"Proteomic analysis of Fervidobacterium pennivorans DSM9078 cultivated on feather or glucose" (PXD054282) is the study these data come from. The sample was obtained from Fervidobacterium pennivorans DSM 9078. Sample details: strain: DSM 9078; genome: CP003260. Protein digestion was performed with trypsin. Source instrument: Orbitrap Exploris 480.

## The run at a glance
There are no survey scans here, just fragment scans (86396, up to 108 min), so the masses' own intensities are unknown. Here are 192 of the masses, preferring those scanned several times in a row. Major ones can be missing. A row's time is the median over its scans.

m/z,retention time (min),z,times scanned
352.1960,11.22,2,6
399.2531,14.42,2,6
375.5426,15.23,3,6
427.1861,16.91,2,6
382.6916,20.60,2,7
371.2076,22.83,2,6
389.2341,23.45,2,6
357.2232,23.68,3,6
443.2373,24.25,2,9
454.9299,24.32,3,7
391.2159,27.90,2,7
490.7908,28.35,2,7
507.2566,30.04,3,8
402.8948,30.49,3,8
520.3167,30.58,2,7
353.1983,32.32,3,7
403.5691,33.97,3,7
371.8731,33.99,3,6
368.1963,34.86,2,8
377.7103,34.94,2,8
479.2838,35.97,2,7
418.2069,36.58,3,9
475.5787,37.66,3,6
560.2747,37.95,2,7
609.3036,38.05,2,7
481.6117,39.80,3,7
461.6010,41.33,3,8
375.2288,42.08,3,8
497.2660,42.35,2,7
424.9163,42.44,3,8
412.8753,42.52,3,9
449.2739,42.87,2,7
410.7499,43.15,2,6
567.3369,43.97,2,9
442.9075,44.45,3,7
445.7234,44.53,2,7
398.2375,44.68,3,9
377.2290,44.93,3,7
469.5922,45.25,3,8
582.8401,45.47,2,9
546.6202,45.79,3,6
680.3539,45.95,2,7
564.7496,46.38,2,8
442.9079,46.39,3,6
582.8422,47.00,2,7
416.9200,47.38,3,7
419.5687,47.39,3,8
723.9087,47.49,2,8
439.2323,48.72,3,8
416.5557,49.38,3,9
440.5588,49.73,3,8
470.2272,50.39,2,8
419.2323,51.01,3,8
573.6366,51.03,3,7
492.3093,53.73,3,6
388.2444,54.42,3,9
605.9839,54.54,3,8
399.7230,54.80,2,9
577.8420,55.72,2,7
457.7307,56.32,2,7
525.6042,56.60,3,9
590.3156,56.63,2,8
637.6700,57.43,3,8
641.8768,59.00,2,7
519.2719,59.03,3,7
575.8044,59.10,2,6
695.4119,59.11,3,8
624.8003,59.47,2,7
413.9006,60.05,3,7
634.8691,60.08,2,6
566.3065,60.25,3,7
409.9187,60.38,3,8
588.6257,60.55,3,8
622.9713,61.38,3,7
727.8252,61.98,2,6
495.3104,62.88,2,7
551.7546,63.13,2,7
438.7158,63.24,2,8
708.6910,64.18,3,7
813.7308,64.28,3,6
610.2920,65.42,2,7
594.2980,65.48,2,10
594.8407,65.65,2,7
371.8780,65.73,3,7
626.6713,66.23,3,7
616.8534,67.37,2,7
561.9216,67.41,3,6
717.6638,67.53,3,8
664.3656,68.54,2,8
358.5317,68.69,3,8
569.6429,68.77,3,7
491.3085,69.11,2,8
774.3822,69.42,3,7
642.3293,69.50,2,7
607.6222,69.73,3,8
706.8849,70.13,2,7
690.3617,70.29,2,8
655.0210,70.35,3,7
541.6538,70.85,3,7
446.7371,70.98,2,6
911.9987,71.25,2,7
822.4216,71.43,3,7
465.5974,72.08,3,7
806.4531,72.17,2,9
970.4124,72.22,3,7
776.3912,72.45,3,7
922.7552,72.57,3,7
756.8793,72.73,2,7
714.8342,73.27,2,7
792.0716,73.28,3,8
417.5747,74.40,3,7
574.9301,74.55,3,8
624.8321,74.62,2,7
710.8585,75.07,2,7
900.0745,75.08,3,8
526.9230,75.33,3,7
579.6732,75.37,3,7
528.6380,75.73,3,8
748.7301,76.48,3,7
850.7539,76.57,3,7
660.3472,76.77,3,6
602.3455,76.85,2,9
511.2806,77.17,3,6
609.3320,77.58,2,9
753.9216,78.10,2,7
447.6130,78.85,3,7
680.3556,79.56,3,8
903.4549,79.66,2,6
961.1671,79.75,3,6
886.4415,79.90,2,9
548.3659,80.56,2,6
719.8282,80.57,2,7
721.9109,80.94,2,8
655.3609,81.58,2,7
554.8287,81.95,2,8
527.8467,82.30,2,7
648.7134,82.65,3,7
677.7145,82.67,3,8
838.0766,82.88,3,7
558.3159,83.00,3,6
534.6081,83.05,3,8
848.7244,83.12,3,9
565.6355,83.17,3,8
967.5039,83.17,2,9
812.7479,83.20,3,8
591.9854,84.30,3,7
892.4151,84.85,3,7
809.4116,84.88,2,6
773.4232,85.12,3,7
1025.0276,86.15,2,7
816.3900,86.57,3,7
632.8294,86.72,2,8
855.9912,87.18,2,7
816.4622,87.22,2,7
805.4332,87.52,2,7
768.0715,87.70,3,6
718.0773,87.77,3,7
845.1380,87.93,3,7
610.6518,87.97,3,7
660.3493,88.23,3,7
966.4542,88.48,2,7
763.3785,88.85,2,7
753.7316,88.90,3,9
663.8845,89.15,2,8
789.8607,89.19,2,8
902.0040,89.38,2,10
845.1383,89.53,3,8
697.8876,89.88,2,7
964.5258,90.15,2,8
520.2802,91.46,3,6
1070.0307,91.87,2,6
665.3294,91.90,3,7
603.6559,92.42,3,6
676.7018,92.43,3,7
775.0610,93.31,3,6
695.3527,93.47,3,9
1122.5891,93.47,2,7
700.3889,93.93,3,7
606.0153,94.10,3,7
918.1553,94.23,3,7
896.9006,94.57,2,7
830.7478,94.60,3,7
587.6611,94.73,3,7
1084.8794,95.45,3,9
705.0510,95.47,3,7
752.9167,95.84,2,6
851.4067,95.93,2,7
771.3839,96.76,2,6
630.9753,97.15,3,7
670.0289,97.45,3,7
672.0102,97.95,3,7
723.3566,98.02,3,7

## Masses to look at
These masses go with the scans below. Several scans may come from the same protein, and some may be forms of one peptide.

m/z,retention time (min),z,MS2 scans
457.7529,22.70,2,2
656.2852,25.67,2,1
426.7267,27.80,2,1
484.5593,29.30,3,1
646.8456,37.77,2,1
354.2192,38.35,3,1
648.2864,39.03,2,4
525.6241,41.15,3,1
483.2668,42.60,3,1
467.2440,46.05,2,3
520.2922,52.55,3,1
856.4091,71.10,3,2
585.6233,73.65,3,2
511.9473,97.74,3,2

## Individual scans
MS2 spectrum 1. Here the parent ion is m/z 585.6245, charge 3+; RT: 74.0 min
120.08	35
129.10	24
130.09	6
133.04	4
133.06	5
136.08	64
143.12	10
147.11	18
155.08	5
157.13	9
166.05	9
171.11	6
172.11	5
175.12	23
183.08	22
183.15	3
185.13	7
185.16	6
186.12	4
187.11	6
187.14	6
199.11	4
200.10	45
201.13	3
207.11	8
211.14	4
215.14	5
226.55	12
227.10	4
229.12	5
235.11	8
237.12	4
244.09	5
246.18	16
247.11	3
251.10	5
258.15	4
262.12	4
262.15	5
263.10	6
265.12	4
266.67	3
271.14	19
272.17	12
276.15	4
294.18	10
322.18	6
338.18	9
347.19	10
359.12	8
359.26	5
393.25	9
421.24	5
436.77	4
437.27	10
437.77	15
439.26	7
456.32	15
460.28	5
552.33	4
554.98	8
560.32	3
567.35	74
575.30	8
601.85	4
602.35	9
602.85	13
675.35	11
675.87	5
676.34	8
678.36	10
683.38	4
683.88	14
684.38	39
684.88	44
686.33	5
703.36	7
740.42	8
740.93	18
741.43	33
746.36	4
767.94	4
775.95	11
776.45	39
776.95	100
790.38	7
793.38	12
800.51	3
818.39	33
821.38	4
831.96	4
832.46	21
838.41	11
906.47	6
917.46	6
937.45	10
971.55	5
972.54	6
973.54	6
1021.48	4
Suggested sequence: GKNFLDYVDQDIAEK, 99%
Source protein: DNA replication and repair protein RecF (recF, H9UDK5)
Marked peaks: 120.08 [imm(F)], 129.10 [y(1)-H2O], 130.09 [y(1)-NH3], 136.08 [imm(Y)], 147.11 [y(1)], 186.12 [b(2)], 258.15 [y(2)-H2O], 272.17 [a(3)], 276.15 [y(2)], 338.18 [b(6)++], 347.19 [y(3)], 359.12 [internal-DQD], 460.28 [y(4)], 560.32 [b(5)], 575.30 [y(5)], 675.35 [b(6)], 686.33 [y(6)-NH3], 703.36 [y(6)], 818.39 [y(7)], 821.38 [b(7)-NH3], 838.41 [b(7)], 917.46 [y(8)]

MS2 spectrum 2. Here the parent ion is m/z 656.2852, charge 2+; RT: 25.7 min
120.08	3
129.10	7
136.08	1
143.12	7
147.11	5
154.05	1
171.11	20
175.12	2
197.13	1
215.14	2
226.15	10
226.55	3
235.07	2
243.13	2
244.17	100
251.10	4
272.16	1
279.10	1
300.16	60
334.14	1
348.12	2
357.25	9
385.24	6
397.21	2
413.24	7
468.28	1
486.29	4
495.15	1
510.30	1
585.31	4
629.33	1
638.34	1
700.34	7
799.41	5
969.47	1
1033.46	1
Suggested sequence: DYSM[Oxidation]VDGGPAQR, 90%
Source protein: DNA replication and repair protein RecF (recF, H9UDK5)
Marked peaks: 136.08 [imm(Y)], 175.12 [y(1)], 251.10 [a(2)], 279.10 [b(2)], 348.12 [b(3)-H2O], 495.15 [b(4)-H2O], 585.31 [y(6)], 700.34 [y(7)], 799.41 [y(8)], 969.47 [y(10)-CH4SO], 1033.46 [y(10)]

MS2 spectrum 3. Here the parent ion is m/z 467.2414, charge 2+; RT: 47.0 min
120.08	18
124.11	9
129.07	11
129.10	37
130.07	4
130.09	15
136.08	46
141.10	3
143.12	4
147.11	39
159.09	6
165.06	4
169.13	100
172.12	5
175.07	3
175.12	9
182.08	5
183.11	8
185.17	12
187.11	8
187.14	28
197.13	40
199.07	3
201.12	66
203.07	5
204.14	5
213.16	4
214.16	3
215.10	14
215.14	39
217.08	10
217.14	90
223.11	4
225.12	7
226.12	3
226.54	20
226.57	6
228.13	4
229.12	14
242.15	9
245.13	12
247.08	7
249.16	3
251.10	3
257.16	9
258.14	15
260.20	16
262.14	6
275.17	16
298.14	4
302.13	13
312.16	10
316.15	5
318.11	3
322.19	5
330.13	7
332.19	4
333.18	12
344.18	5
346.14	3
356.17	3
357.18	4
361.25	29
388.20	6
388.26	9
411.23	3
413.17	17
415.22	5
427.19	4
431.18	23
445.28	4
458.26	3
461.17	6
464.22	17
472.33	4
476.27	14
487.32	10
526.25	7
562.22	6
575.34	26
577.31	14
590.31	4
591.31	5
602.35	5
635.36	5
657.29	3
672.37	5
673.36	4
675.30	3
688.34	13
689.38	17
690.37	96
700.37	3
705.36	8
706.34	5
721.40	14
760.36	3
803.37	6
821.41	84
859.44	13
Suggested sequence: DLQIMADK, 90%
Source protein: DNA replication and repair protein RecF (recF, H9UDK5)
Marked peaks: 129.10 [y(1)-H2O], 130.09 [y(1)-NH3], 147.11 [y(1)], 201.12 [a(2)], 229.12 [b(2)], 262.14 [y(2)], 316.15 [y(3)-NH3], 333.18 [y(3)], 344.18 [y(6)-H2O++], 357.18 [b(3)], 464.22 [y(4)], 577.31 [y(5)], 688.34 [y(6)-NH3], 705.36 [y(6)]
Likely interfering peptide: IMDVDTLK, charge 2, m/z 467.75; its peaks: 245.13 [b(2)], 260.20 [y(2)], 361.25 [y(3)], 476.27 [y(4)], 575.34 [y(5)], 675.30 [b(6)], 690.37 [y(6)], 821.41 [y(7)]

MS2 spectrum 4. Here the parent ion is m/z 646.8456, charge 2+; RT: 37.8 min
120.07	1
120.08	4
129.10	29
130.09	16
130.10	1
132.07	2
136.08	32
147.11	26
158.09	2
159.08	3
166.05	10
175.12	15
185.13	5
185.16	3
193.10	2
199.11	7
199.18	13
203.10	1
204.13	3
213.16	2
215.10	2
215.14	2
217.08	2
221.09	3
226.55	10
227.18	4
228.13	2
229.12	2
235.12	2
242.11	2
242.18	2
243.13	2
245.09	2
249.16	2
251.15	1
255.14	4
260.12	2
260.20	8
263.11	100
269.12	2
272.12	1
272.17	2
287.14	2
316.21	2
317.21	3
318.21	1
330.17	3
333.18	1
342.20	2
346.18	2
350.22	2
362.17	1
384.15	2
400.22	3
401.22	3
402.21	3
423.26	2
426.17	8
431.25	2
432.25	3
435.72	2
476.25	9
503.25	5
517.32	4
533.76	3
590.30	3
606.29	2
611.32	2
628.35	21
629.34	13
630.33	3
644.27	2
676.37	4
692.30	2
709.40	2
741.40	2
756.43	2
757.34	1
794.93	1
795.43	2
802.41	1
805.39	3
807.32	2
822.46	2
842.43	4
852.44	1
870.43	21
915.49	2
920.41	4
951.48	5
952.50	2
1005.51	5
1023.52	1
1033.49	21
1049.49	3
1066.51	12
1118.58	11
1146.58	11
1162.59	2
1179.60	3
Suggested sequence: LLDERNEYLK, 99%
Source protein: DNA replication and repair protein RecF (recF, H9UDK5)
Marked peaks: 129.10 [y(1)-H2O], 130.09 [y(1)-NH3], 136.08 [imm(Y)], 147.11 [y(1)], 199.18 [a(2)], 227.18 [b(2)], 242.18 [y(2)-H2O], 260.20 [y(2)], 342.20 [b(3)], 423.26 [y(3)], 435.72 [b(7)++], 476.25 [y(7)++], 533.76 [y(8)++], 590.30 [y(9)++], 741.40 [b(6)], 822.46 [y(6)], 842.43 [a(7)], 870.43 [b(7)], 951.48 [y(7)], 1005.51 [a(8)], 1033.49 [b(8)], 1049.49 [y(8)-NH3], 1066.51 [y(8)], 1118.58 [a(9)], 1146.58 [b(9)], 1162.59 [y(9)-NH3], 1179.60 [y(9)]

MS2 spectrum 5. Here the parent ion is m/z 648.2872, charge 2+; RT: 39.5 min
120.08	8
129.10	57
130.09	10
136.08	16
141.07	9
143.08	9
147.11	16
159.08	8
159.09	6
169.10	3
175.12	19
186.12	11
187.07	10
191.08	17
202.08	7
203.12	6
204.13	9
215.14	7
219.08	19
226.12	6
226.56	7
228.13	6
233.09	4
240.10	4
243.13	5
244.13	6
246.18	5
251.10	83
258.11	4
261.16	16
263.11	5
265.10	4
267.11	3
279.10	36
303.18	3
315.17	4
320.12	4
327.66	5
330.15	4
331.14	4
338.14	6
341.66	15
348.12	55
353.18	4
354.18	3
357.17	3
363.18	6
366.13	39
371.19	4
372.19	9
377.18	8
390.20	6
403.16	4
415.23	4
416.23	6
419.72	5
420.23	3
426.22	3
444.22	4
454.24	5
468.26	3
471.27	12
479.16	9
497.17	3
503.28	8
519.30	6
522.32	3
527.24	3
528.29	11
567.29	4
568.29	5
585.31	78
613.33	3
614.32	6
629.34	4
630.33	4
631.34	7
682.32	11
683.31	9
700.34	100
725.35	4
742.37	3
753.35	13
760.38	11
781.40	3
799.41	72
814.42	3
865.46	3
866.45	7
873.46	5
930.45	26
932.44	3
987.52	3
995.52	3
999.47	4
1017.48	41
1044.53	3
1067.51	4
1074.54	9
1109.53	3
Against scan 2, this peptide measures about 16.00 Da lighter. Shared peaks include scan 2's b(2), y(1), y(6), y(7) and y(8). Shifted by that mass: scan 2's y(10) to 1017.48.
Suggested sequence: DYSMVDGGPAQR, 99%
Source protein: DNA replication and repair protein RecF (recF, H9UDK5)
Marked peaks: 136.08 [imm(Y)], 169.10 [internal-PA], 175.12 [y(1)], 191.08 [internal-SM-CO], 219.08 [internal-SM], 226.12 [internal-GPA], 251.10 [a(2)], 279.10 [b(2)], 303.18 [y(2)], 348.12 [b(3)-H2O], 354.18 [internal-GPAQ], 366.13 [b(3)], 454.24 [y(4)-NH3], 471.27 [y(4)], 479.16 [b(4)-H2O], 497.17 [b(4)], 528.29 [y(5)], 568.29 [y(6)-NH3], 585.31 [y(6)], 683.31 [y(7)-NH3], 700.34 [y(7)], 781.40 [y(8)-H2O], 799.41 [y(8)], 930.45 [y(9)], 999.47 [y(10)-H2O], 1017.48 [y(10)]
Likely interfering peptide: ADTKEHAISNLEQLENK, charge 3, m/z 647.33; its peaks: 147.11 [y(1)], 187.07 [b(2)], 261.16 [y(2)], 390.20 [y(3)], 503.28 [y(4)], 631.34 [y(5)], 682.32 [b(6)], 753.35 [b(7)], 760.38 [y(6)], 873.46 [y(7)], 987.52 [y(8)], 1067.51 [b(10)], 1074.54 [y(9)]

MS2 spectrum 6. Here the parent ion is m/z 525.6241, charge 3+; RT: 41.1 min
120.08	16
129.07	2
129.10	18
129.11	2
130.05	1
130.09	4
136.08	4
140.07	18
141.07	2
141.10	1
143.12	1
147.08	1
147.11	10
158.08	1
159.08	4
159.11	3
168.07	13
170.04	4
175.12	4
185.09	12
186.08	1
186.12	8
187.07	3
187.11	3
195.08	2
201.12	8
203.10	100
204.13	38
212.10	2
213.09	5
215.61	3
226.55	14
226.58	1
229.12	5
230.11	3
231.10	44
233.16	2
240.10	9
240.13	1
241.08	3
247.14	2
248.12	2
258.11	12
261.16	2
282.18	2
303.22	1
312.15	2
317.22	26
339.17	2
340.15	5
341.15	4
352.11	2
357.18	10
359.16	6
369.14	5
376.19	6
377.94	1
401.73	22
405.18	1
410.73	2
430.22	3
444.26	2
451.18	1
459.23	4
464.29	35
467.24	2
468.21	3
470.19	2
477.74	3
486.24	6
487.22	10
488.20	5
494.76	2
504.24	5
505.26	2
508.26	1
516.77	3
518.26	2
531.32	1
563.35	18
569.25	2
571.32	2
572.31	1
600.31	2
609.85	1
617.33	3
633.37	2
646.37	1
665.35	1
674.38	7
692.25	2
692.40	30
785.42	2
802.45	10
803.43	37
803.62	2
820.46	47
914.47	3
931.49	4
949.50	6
Suggested sequence: DLQIM[Oxidation]ADKIVEKR, 90%
Source protein: DNA replication and repair protein RecF (recF, H9UDK5)
Marked peaks: 129.11 [imm(R)], 175.12 [y(1)], 201.12 [a(2)], 229.12 [b(2)], 303.22 [y(2)], 339.17 [b(3)-H2O], 340.15 [b(3)-NH3], 357.18 [b(3)], 444.26 [y(7)++], 531.32 [y(4)], 572.31 [b(10)++], 609.85 [y(10)++], 665.35 [y(11)-NH3++]
Likely interfering peptide: TEQEVFLGK, charge 2, m/z 525.78; its peaks: 147.11 [y(1)], 204.13 [y(2)], 231.10 [b(2)], 317.22 [y(3)], 359.16 [b(3)], 464.29 [y(4)], 563.35 [y(5)], 692.40 [y(6)], 820.46 [y(7)], 949.50 [y(8)]

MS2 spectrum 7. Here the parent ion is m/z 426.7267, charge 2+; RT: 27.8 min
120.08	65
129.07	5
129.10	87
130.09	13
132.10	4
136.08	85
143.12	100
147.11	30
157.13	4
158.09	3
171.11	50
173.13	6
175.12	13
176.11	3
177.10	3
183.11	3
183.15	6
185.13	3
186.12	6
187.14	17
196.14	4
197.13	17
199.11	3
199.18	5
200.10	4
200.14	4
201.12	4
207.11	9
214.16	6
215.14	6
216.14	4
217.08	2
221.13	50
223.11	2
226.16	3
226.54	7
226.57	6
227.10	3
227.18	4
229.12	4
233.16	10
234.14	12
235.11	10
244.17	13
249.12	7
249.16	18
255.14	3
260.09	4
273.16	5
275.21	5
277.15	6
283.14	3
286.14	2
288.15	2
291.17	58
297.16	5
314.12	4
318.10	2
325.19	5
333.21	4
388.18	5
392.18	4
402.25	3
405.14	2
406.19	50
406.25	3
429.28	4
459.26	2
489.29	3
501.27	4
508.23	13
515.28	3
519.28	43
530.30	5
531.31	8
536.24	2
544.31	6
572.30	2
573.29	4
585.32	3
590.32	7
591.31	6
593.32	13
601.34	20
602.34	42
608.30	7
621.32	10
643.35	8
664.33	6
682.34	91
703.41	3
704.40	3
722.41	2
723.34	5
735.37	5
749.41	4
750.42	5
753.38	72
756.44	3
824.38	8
Suggested sequence: VAYLDGSK, 99%
Source protein: DNA replication and repair protein RecF (recF, H9UDK5)
Marked peaks: 129.10 [y(1)-H2O], 130.09 [y(1)-NH3], 136.08 [imm(Y)], 143.12 [a(2)], 147.11 [y(1)], 171.11 [b(2)], 201.12 [internal-LD-CO], 207.11 [internal-AY-CO], 216.14 [y(2)-H2O], 229.12 [internal-LD], 234.14 [y(2)], 235.11 [internal-AY], 249.16 [internal-YL-CO], 260.09 [internal-DGS], 273.16 [y(3)-H2O], 277.15 [internal-YL], 291.17 [y(3)], 388.18 [y(4)-H2O], 392.18 [internal-YLD], 406.19 [y(4)], 501.27 [y(5)-H2O], 519.28 [y(5)], 664.33 [y(6)-H2O], 682.34 [y(6)], 735.37 [y(7)-H2O], 753.38 [y(7)]
Likely interfering peptide: QITLTDSDMKK, charge 3, m/z 427.22; its peaks: 275.21 [y(2)], 406.25 [y(3)], 608.30 [y(5)], 723.34 [y(6)], 824.38 [y(7)]

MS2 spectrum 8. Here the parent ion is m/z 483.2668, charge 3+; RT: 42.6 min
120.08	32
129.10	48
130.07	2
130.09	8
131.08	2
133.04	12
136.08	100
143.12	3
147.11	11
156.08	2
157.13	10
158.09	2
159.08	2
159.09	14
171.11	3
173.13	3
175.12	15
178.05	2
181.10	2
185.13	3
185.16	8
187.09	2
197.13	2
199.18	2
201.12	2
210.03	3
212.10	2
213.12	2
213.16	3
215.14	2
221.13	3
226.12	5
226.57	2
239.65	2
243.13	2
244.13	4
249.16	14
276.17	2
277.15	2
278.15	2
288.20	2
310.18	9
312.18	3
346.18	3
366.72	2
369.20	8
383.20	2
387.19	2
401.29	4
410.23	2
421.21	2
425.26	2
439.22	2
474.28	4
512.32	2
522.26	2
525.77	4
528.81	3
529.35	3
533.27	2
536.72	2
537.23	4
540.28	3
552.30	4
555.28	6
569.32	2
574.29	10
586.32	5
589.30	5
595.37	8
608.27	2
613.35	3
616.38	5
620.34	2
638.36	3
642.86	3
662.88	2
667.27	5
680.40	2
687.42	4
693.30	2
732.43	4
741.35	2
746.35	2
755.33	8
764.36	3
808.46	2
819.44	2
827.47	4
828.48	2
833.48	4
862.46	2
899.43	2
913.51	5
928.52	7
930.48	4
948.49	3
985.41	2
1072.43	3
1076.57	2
Suggested sequence: YLDKTFKIEYK, 99%
Source protein: DNA replication and repair protein RecF (recF, H9UDK5)
Marked peaks: 120.08 [imm(F)], 129.10 [y(1)-H2O], 130.09 [y(1)-NH3], 136.08 [imm(Y)], 147.11 [y(1)], 249.16 [a(2)], 277.15 [b(2)], 310.18 [y(2)], 421.21 [y(3)-H2O], 439.22 [y(3)], 528.81 [y(8)++], 552.30 [y(4)], 586.32 [y(9)++], 642.86 [y(10)++], 827.47 [y(6)], 928.52 [y(7)]

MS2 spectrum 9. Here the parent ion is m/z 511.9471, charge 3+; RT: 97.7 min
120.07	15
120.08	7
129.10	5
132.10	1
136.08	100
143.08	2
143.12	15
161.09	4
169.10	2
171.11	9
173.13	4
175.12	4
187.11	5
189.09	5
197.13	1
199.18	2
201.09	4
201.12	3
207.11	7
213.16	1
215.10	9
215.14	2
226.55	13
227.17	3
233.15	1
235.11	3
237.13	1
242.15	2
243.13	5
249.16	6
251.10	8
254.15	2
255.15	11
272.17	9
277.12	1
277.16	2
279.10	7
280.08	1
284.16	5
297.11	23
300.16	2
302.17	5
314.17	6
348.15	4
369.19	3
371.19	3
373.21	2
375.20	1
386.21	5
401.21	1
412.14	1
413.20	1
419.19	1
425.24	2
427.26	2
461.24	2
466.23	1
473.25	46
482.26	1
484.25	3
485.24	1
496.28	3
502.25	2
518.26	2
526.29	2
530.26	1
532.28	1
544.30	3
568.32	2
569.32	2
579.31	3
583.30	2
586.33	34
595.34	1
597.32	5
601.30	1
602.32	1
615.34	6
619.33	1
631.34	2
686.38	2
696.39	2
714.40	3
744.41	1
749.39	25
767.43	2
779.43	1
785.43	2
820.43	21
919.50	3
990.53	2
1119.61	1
Suggested sequence: TSILEAVAYLSNPR, 99%
Source protein: DNA replication and repair protein RecF (recF, H9UDK5)
Marked peaks: 136.08 [imm(Y)], 143.12 [internal-AV-CO], 161.09 [a(2)], 171.11 [internal-AV], 173.13 [internal-SI-CO], 175.12 [y(1)], 189.09 [b(2)], 199.18 [internal-IL-CO], 201.09 [internal-EA], 201.12 [internal-SI], 207.11 [internal-AY-CO], 215.14 [internal-LE-CO], 227.17 [internal-IL], 235.11 [internal-AY], 237.13 [y(4)++], 242.15 [internal-AVA], 243.13 [internal-LE], 249.16 [internal-YL-CO], 255.15 [y(2)-NH3], 272.17 [y(2)], 277.16 [internal-YL], 284.16 [b(3)-H2O], 300.16 [internal-EAV], 302.17 [b(3)], 314.17 [internal-LEA], 369.19 [y(3)-NH3], 371.19 [internal-EAVA], 375.20 [y(6)++], 386.21 [y(3)], 473.25 [y(4)], 526.29 [b(5)-H2O], 544.30 [b(5)], 568.32 [y(5)-H2O], 586.33 [y(5)], 597.32 [b(6)-H2O], 615.34 [b(6)], 696.39 [b(7)-H2O], 714.40 [b(7)], 749.39 [y(6)], 767.43 [b(8)-H2O], 785.43 [b(8)], 820.43 [y(7)], 919.50 [y(8)], 990.53 [y(9)]

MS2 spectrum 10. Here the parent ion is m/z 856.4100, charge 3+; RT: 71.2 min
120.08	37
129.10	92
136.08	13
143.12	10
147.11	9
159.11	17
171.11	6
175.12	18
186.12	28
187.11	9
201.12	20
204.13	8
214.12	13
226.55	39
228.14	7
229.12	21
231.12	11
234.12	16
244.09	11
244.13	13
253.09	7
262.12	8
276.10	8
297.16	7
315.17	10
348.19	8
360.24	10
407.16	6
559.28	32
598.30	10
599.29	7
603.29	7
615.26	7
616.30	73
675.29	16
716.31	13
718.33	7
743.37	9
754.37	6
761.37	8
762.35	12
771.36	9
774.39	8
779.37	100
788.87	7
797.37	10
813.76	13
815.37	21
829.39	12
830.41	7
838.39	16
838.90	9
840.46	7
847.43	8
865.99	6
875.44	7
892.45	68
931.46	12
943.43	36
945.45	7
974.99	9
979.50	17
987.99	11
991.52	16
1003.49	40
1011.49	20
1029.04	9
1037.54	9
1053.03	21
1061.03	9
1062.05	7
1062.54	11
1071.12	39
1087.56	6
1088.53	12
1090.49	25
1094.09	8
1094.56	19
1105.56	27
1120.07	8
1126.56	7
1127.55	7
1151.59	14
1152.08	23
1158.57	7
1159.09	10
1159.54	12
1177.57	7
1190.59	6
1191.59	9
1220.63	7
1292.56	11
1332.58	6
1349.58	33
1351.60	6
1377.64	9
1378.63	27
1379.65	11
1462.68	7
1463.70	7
Suggested sequence: NFSEHTVQFSDGINVIYGPNGSGK, 99%
Source protein: DNA replication and repair protein RecF (recF, H9UDK5)
Marked peaks: 120.08 [imm(F)], 129.10 [y(1)-H2O], 136.08 [imm(Y)], 143.12 [internal-GI-CO], 147.11 [y(1)], 171.11 [internal-GI], 186.12 [y(2)-H2O], 187.11 [y(2)-NH3], 201.12 [internal-TV], 204.13 [y(2)], 214.12 [internal-NV], 228.14 [internal-VQ], 234.12 [a(2)], 262.12 [b(2)], 348.19 [y(4)], 407.16 [internal-FSDG], 559.28 [y(6)], 598.30 [y(7)-H2O], 599.29 [y(7)-NH3], 615.26 [b(5)], 616.30 [y(7)], 675.29 [b(12)++], 716.31 [b(6)], 761.37 [y(8)-H2O], 762.35 [y(8)-NH3], 779.37 [y(8)], 788.87 [b(14)++], 797.37 [b(7)-H2O], 815.37 [b(7)], 829.39 [b(15)-H2O++], 838.39 [b(15)++], 875.44 [y(9)-NH3], 892.45 [y(9)], 943.43 [b(8)], 991.52 [y(10)], 1087.56 [y(11)-H2O], 1088.53 [y(11)-NH3], 1090.49 [b(9)], 1105.56 [y(11)], 1159.54 [b(10)-H2O], 1292.56 [b(11)], 1349.58 [b(12)], 1462.68 [b(13)]

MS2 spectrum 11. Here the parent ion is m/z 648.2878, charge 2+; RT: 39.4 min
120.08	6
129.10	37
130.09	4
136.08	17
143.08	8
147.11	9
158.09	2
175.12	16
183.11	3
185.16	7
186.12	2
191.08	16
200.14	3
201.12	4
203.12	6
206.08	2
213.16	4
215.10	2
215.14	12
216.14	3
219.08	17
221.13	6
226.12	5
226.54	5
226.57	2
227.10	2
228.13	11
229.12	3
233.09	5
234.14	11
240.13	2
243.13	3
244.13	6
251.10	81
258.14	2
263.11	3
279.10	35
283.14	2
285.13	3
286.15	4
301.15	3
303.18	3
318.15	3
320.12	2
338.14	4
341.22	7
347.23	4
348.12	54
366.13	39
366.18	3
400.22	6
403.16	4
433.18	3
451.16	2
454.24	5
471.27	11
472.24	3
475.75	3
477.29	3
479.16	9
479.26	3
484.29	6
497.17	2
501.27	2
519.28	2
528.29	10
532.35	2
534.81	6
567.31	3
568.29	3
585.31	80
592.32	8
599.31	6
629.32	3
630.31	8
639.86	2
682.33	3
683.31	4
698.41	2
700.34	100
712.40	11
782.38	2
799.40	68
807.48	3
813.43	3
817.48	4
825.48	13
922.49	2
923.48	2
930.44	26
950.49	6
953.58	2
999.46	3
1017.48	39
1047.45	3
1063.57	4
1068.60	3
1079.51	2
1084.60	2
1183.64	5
Same precursor as scan 5 and at about the same time. Shared peaks include that scan's y(2), y(4), y(5), y(6), y(7), y(8), y(9) and y(10).
Suggested sequence: DYSMVDGGPAQR, 99%
Source protein: DNA replication and repair protein RecF (recF, H9UDK5)
Marked peaks: 136.08 [imm(Y)], 158.09 [y(1)-NH3], 175.12 [y(1)], 191.08 [internal-SM-CO], 215.10 [internal-VD], 219.08 [internal-SM], 226.12 [internal-GPA], 251.10 [a(2)], 279.10 [b(2)], 283.14 [internal-GGPA], 286.15 [y(2)-NH3], 303.18 [y(2)], 318.15 [internal-SMV], 338.14 [a(3)], 348.12 [b(3)-H2O], 366.13 [b(3)], 433.18 [internal-SMVD], 471.27 [y(4)], 479.16 [b(4)-H2O], 497.17 [b(4)], 528.29 [y(5)], 568.29 [y(6)-NH3], 585.31 [y(6)], 682.33 [y(7)-H2O], 683.31 [y(7)-NH3], 700.34 [y(7)], 782.38 [y(8)-NH3], 799.40 [y(8)], 930.44 [y(9)], 999.46 [y(10)-H2O], 1017.48 [y(10)]

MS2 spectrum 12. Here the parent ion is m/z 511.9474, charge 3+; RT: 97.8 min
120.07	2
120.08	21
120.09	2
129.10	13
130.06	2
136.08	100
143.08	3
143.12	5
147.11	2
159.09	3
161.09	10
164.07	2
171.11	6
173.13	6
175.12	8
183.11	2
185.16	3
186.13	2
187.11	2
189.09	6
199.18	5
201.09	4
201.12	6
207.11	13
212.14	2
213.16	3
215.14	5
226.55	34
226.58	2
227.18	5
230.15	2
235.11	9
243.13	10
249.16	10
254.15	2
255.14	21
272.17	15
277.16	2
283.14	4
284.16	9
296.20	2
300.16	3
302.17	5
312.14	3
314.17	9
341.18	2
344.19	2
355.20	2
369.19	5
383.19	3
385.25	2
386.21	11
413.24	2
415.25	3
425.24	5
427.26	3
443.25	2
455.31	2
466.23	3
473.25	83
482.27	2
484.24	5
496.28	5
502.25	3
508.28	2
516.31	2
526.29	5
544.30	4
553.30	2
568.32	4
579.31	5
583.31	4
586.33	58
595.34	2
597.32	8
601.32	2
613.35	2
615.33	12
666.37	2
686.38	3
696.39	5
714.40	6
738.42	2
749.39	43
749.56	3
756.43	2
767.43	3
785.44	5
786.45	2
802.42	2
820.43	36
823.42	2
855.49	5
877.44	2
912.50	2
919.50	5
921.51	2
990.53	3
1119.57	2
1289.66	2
The same precursor as scan 9 and at about the same time. The peaks in common include that scan's y(2), y(3), y(4), y(5), y(6), y(7), y(8) and y(9).
Suggested sequence: TSILEAVAYLSNPR, 99%
Source protein: DNA replication and repair protein RecF (recF, H9UDK5)
Marked peaks: 136.08 [imm(Y)], 143.12 [internal-AV-CO], 161.09 [a(2)], 171.11 [internal-AV], 173.13 [internal-SI-CO], 175.12 [y(1)], 183.11 [internal-SI-H2O], 189.09 [b(2)], 199.18 [internal-IL-CO], 201.09 [internal-EA], 201.12 [internal-SI], 207.11 [internal-AY-CO], 215.14 [internal-LE-CO], 227.18 [internal-IL], 235.11 [internal-AY], 243.13 [internal-LE], 249.16 [internal-YL-CO], 255.14 [y(2)-NH3], 272.17 [y(2)], 277.16 [internal-YL], 284.16 [b(3)-H2O], 300.16 [internal-EAV], 302.17 [b(3)], 314.17 [internal-LEA], 369.19 [y(3)-NH3], 386.21 [y(3)], 415.25 [b(4)], 443.25 [internal-SILE], 473.25 [y(4)], 526.29 [b(5)-H2O], 544.30 [b(5)], 568.32 [y(5)-H2O], 586.33 [y(5)], 597.32 [b(6)-H2O], 615.33 [b(6)], 696.39 [b(7)-H2O], 714.40 [b(7)], 749.39 [y(6)], 767.43 [b(8)-H2O], 785.44 [b(8)], 802.42 [y(7)-H2O], 820.43 [y(7)], 919.50 [y(8)], 990.53 [y(9)], 1119.57 [y(10)]

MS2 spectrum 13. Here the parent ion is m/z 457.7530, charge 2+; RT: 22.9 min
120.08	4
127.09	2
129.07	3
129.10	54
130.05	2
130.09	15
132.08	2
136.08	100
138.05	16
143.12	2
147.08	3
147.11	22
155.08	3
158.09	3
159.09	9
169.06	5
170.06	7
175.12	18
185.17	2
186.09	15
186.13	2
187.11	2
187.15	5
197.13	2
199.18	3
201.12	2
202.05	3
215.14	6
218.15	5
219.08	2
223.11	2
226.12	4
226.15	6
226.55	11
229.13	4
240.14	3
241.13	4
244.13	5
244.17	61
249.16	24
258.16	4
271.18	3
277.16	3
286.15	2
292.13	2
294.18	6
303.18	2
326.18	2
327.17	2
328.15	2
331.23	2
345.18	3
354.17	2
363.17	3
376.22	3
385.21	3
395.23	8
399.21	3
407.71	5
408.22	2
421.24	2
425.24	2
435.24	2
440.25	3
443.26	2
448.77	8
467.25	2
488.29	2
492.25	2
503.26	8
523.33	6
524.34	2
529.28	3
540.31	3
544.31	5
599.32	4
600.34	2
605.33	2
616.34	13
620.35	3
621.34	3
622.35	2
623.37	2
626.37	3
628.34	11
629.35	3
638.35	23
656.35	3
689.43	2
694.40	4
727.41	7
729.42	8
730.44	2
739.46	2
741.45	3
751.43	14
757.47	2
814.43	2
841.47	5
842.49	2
Against scan 8, the neutral mass is about 533.29 Da lighter. Shared peaks include scan 8's b(2) and y(1). Moved by the same mass, divided by the ion's charge: that scan's y(6) to 294.18 (y(2) here), y(7) to 395.23 (y(3) here), y(10)++ to 376.22 (y(6)++ here).
Suggested sequence: YLDKTFK, 99%
Source protein: DNA replication and repair protein RecF (recF, H9UDK5)
Marked peaks: 120.08 [imm(F)], 129.10 [y(1)-H2O], 130.09 [y(1)-NH3], 136.08 [imm(Y)], 147.11 [y(1)], 249.16 [a(2)], 277.16 [b(2)], 294.18 [y(2)], 327.17 [internal-DKT-H2O], 345.18 [internal-DKT], 376.22 [y(6)++], 395.23 [y(3)], 523.33 [y(4)], 638.35 [y(5)], 751.43 [y(6)]

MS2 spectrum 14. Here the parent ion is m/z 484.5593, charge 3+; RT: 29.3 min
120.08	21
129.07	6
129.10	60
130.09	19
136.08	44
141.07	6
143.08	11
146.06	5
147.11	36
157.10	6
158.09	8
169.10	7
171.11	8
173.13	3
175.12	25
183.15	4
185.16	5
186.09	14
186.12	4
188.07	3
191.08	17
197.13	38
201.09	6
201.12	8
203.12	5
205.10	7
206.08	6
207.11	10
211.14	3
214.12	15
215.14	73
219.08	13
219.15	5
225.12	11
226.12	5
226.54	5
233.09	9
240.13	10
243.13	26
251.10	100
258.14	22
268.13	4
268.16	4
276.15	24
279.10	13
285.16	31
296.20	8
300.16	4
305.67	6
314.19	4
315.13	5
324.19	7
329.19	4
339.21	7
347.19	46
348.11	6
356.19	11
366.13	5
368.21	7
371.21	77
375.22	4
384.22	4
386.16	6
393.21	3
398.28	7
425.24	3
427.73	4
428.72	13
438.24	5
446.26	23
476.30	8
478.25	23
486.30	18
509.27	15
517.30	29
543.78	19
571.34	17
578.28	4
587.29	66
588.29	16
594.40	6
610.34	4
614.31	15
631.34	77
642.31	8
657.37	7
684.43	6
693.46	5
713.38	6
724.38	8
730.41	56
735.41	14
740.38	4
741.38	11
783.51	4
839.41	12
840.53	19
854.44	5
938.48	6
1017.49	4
Relative to scan 11, the neutral mass is about 156.10 Da heavier. The peaks in common include that scan's b(2), b(3) and y(1).
Suggested sequence: DYSMVDGGPAQRR, 95%
Source protein: DNA replication and repair protein RecF (recF, H9UDK5)
Marked peaks: 136.08 [imm(Y)], 158.09 [y(1)-NH3], 175.12 [y(1)], 226.12 [internal-GPA], 251.10 [a(2)], 279.10 [b(2)], 305.67 [y(5)-NH3++], 314.19 [y(5)++], 348.11 [b(3)-H2O], 366.13 [b(3)], 371.21 [y(7)++], 428.72 [y(8)++], 478.25 [y(9)++], 543.78 [y(10)++], 578.28 [y(11)-H2O++], 587.29 [y(11)++], 610.34 [y(5)-NH3], 724.38 [y(7)-NH3], 839.41 [y(8)-NH3], 938.48 [y(9)-NH3]
Likely interfering peptide: KGVLPVVEK, charge 2, m/z 484.81; its peaks: 147.11 [y(1)], 276.15 [y(2)], 375.22 [y(3)], 398.28 [b(4)], 571.34 [y(5)], 594.40 [b(6)], 684.43 [y(6)], 693.46 [b(7)]

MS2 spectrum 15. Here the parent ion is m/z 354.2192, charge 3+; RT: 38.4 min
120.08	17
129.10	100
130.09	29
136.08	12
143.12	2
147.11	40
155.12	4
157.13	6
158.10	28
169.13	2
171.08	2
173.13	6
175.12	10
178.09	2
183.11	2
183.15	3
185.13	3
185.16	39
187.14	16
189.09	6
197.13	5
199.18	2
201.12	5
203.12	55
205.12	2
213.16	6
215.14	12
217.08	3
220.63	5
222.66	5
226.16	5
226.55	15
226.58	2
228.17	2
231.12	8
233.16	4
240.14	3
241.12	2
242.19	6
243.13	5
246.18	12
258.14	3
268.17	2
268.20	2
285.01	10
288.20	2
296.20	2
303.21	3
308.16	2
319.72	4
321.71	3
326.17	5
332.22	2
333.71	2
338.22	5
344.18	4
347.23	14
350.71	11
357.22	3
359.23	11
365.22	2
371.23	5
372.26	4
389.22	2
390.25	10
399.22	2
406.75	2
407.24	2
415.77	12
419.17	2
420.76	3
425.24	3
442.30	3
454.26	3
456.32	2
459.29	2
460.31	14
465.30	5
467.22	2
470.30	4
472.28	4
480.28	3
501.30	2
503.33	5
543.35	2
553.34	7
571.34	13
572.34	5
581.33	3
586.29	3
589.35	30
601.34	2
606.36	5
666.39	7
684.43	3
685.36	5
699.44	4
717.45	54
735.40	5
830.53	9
Suggested sequence: MVIKELTVK, 99%
Source protein: DNA replication and repair protein RecF (recF, H9UDK5)
Marked peaks: 129.10 [y(1)-H2O], 130.09 [y(1)-NH3], 147.11 [y(1)], 203.12 [a(2)], 228.17 [y(2)-H2O], 231.12 [b(2)], 246.18 [y(2)], 326.17 [internal-ELT-H2O], 344.18 [internal-ELT], 347.23 [y(3)], 350.71 [y(6)-NH3++], 359.23 [y(6)++], 371.23 [internal-IKE], 415.77 [y(7)++], 442.30 [y(4)-H2O], 460.31 [y(4)], 465.30 [y(8)++], 470.30 [internal-VIKE], 472.28 [internal-KELT], 571.34 [y(5)-H2O], 589.35 [y(5)], 601.34 [b(5)], 699.44 [y(6)-H2O], 717.45 [y(6)], 830.53 [y(7)]

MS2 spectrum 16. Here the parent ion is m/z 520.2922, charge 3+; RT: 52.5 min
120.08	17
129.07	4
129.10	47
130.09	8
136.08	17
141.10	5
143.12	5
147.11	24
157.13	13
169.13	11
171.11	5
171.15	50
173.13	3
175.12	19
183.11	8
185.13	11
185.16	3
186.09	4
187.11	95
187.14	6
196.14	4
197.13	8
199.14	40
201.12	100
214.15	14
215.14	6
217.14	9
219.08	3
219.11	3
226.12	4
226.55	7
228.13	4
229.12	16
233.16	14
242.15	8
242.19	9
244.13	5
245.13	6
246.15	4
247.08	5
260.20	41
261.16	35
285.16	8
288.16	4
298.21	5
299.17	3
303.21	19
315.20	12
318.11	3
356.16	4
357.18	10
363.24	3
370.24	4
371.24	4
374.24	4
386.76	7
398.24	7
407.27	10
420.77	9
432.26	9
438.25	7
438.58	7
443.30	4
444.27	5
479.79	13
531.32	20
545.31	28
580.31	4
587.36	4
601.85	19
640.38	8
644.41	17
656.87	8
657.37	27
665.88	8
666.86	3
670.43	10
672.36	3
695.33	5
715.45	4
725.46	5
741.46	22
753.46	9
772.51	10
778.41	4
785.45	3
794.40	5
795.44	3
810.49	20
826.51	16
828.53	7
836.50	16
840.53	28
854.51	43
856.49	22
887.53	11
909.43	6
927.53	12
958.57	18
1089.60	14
Against scan 6, this peptide measures about 16.00 Da lighter. Recurring here: that scan's b(2), b(3), y(1), y(2), y(4) and y(7)++. Moved by the same mass, divided by the ion's charge: scan 6's y(10)++ to 601.85.
Suggested sequence: DLQIMADKIVEKR, 99%
Source protein: DNA replication and repair protein RecF (recF, H9UDK5)
Marked peaks: 175.12 [y(1)], 201.12 [a(2)], 229.12 [b(2)], 303.21 [y(2)], 318.11 [internal-MAD], 357.18 [b(3)], 386.76 [y(6)++], 432.26 [y(3)], 444.27 [y(7)++], 479.79 [y(8)++], 531.32 [y(4)], 545.31 [y(9)++], 601.85 [y(10)++], 644.41 [y(5)], 656.87 [y(11)-H2O++], 657.37 [y(11)-NH3++], 665.88 [y(11)++], 772.51 [y(6)], 887.53 [y(7)], 958.57 [y(8)], 1089.60 [y(9)]

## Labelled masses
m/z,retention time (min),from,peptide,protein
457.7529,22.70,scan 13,YLDKTFK,recF
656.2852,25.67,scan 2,DYSM[Oxidation]VDGGPAQR,recF
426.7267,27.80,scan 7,VAYLDGSK,recF
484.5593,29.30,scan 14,DYSMVDGGPAQRR,recF
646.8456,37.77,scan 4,LLDERNEYLK,recF
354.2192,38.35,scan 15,MVIKELTVK,recF
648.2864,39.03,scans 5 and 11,DYSMVDGGPAQR,recF
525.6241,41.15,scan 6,DLQIM[Oxidation]ADKIVEKR,recF
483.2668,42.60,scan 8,YLDKTFKIEYK,recF
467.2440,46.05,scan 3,DLQIMADK,recF
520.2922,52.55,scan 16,DLQIMADKIVEKR,recF
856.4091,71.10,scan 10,NFSEHTVQFSDGINVIYGPNGSGK,recF
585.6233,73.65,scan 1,GKNFLDYVDQDIAEK,recF
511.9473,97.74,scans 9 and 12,TSILEAVAYLSNPR,recF

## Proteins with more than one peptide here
- Scans 1, 2, 3, 4, 5, 6, 7, 8, 9, 10, 11, 12, 13, 14, 15 and 16: 12 peptides of DNA replication and repair protein RecF (recF, H9UDK5). These scans cover residues 6-14, 18-55, 102-109, 129-141, 165-174, 191-203, 213-223 and 228-242 of its 342 residues.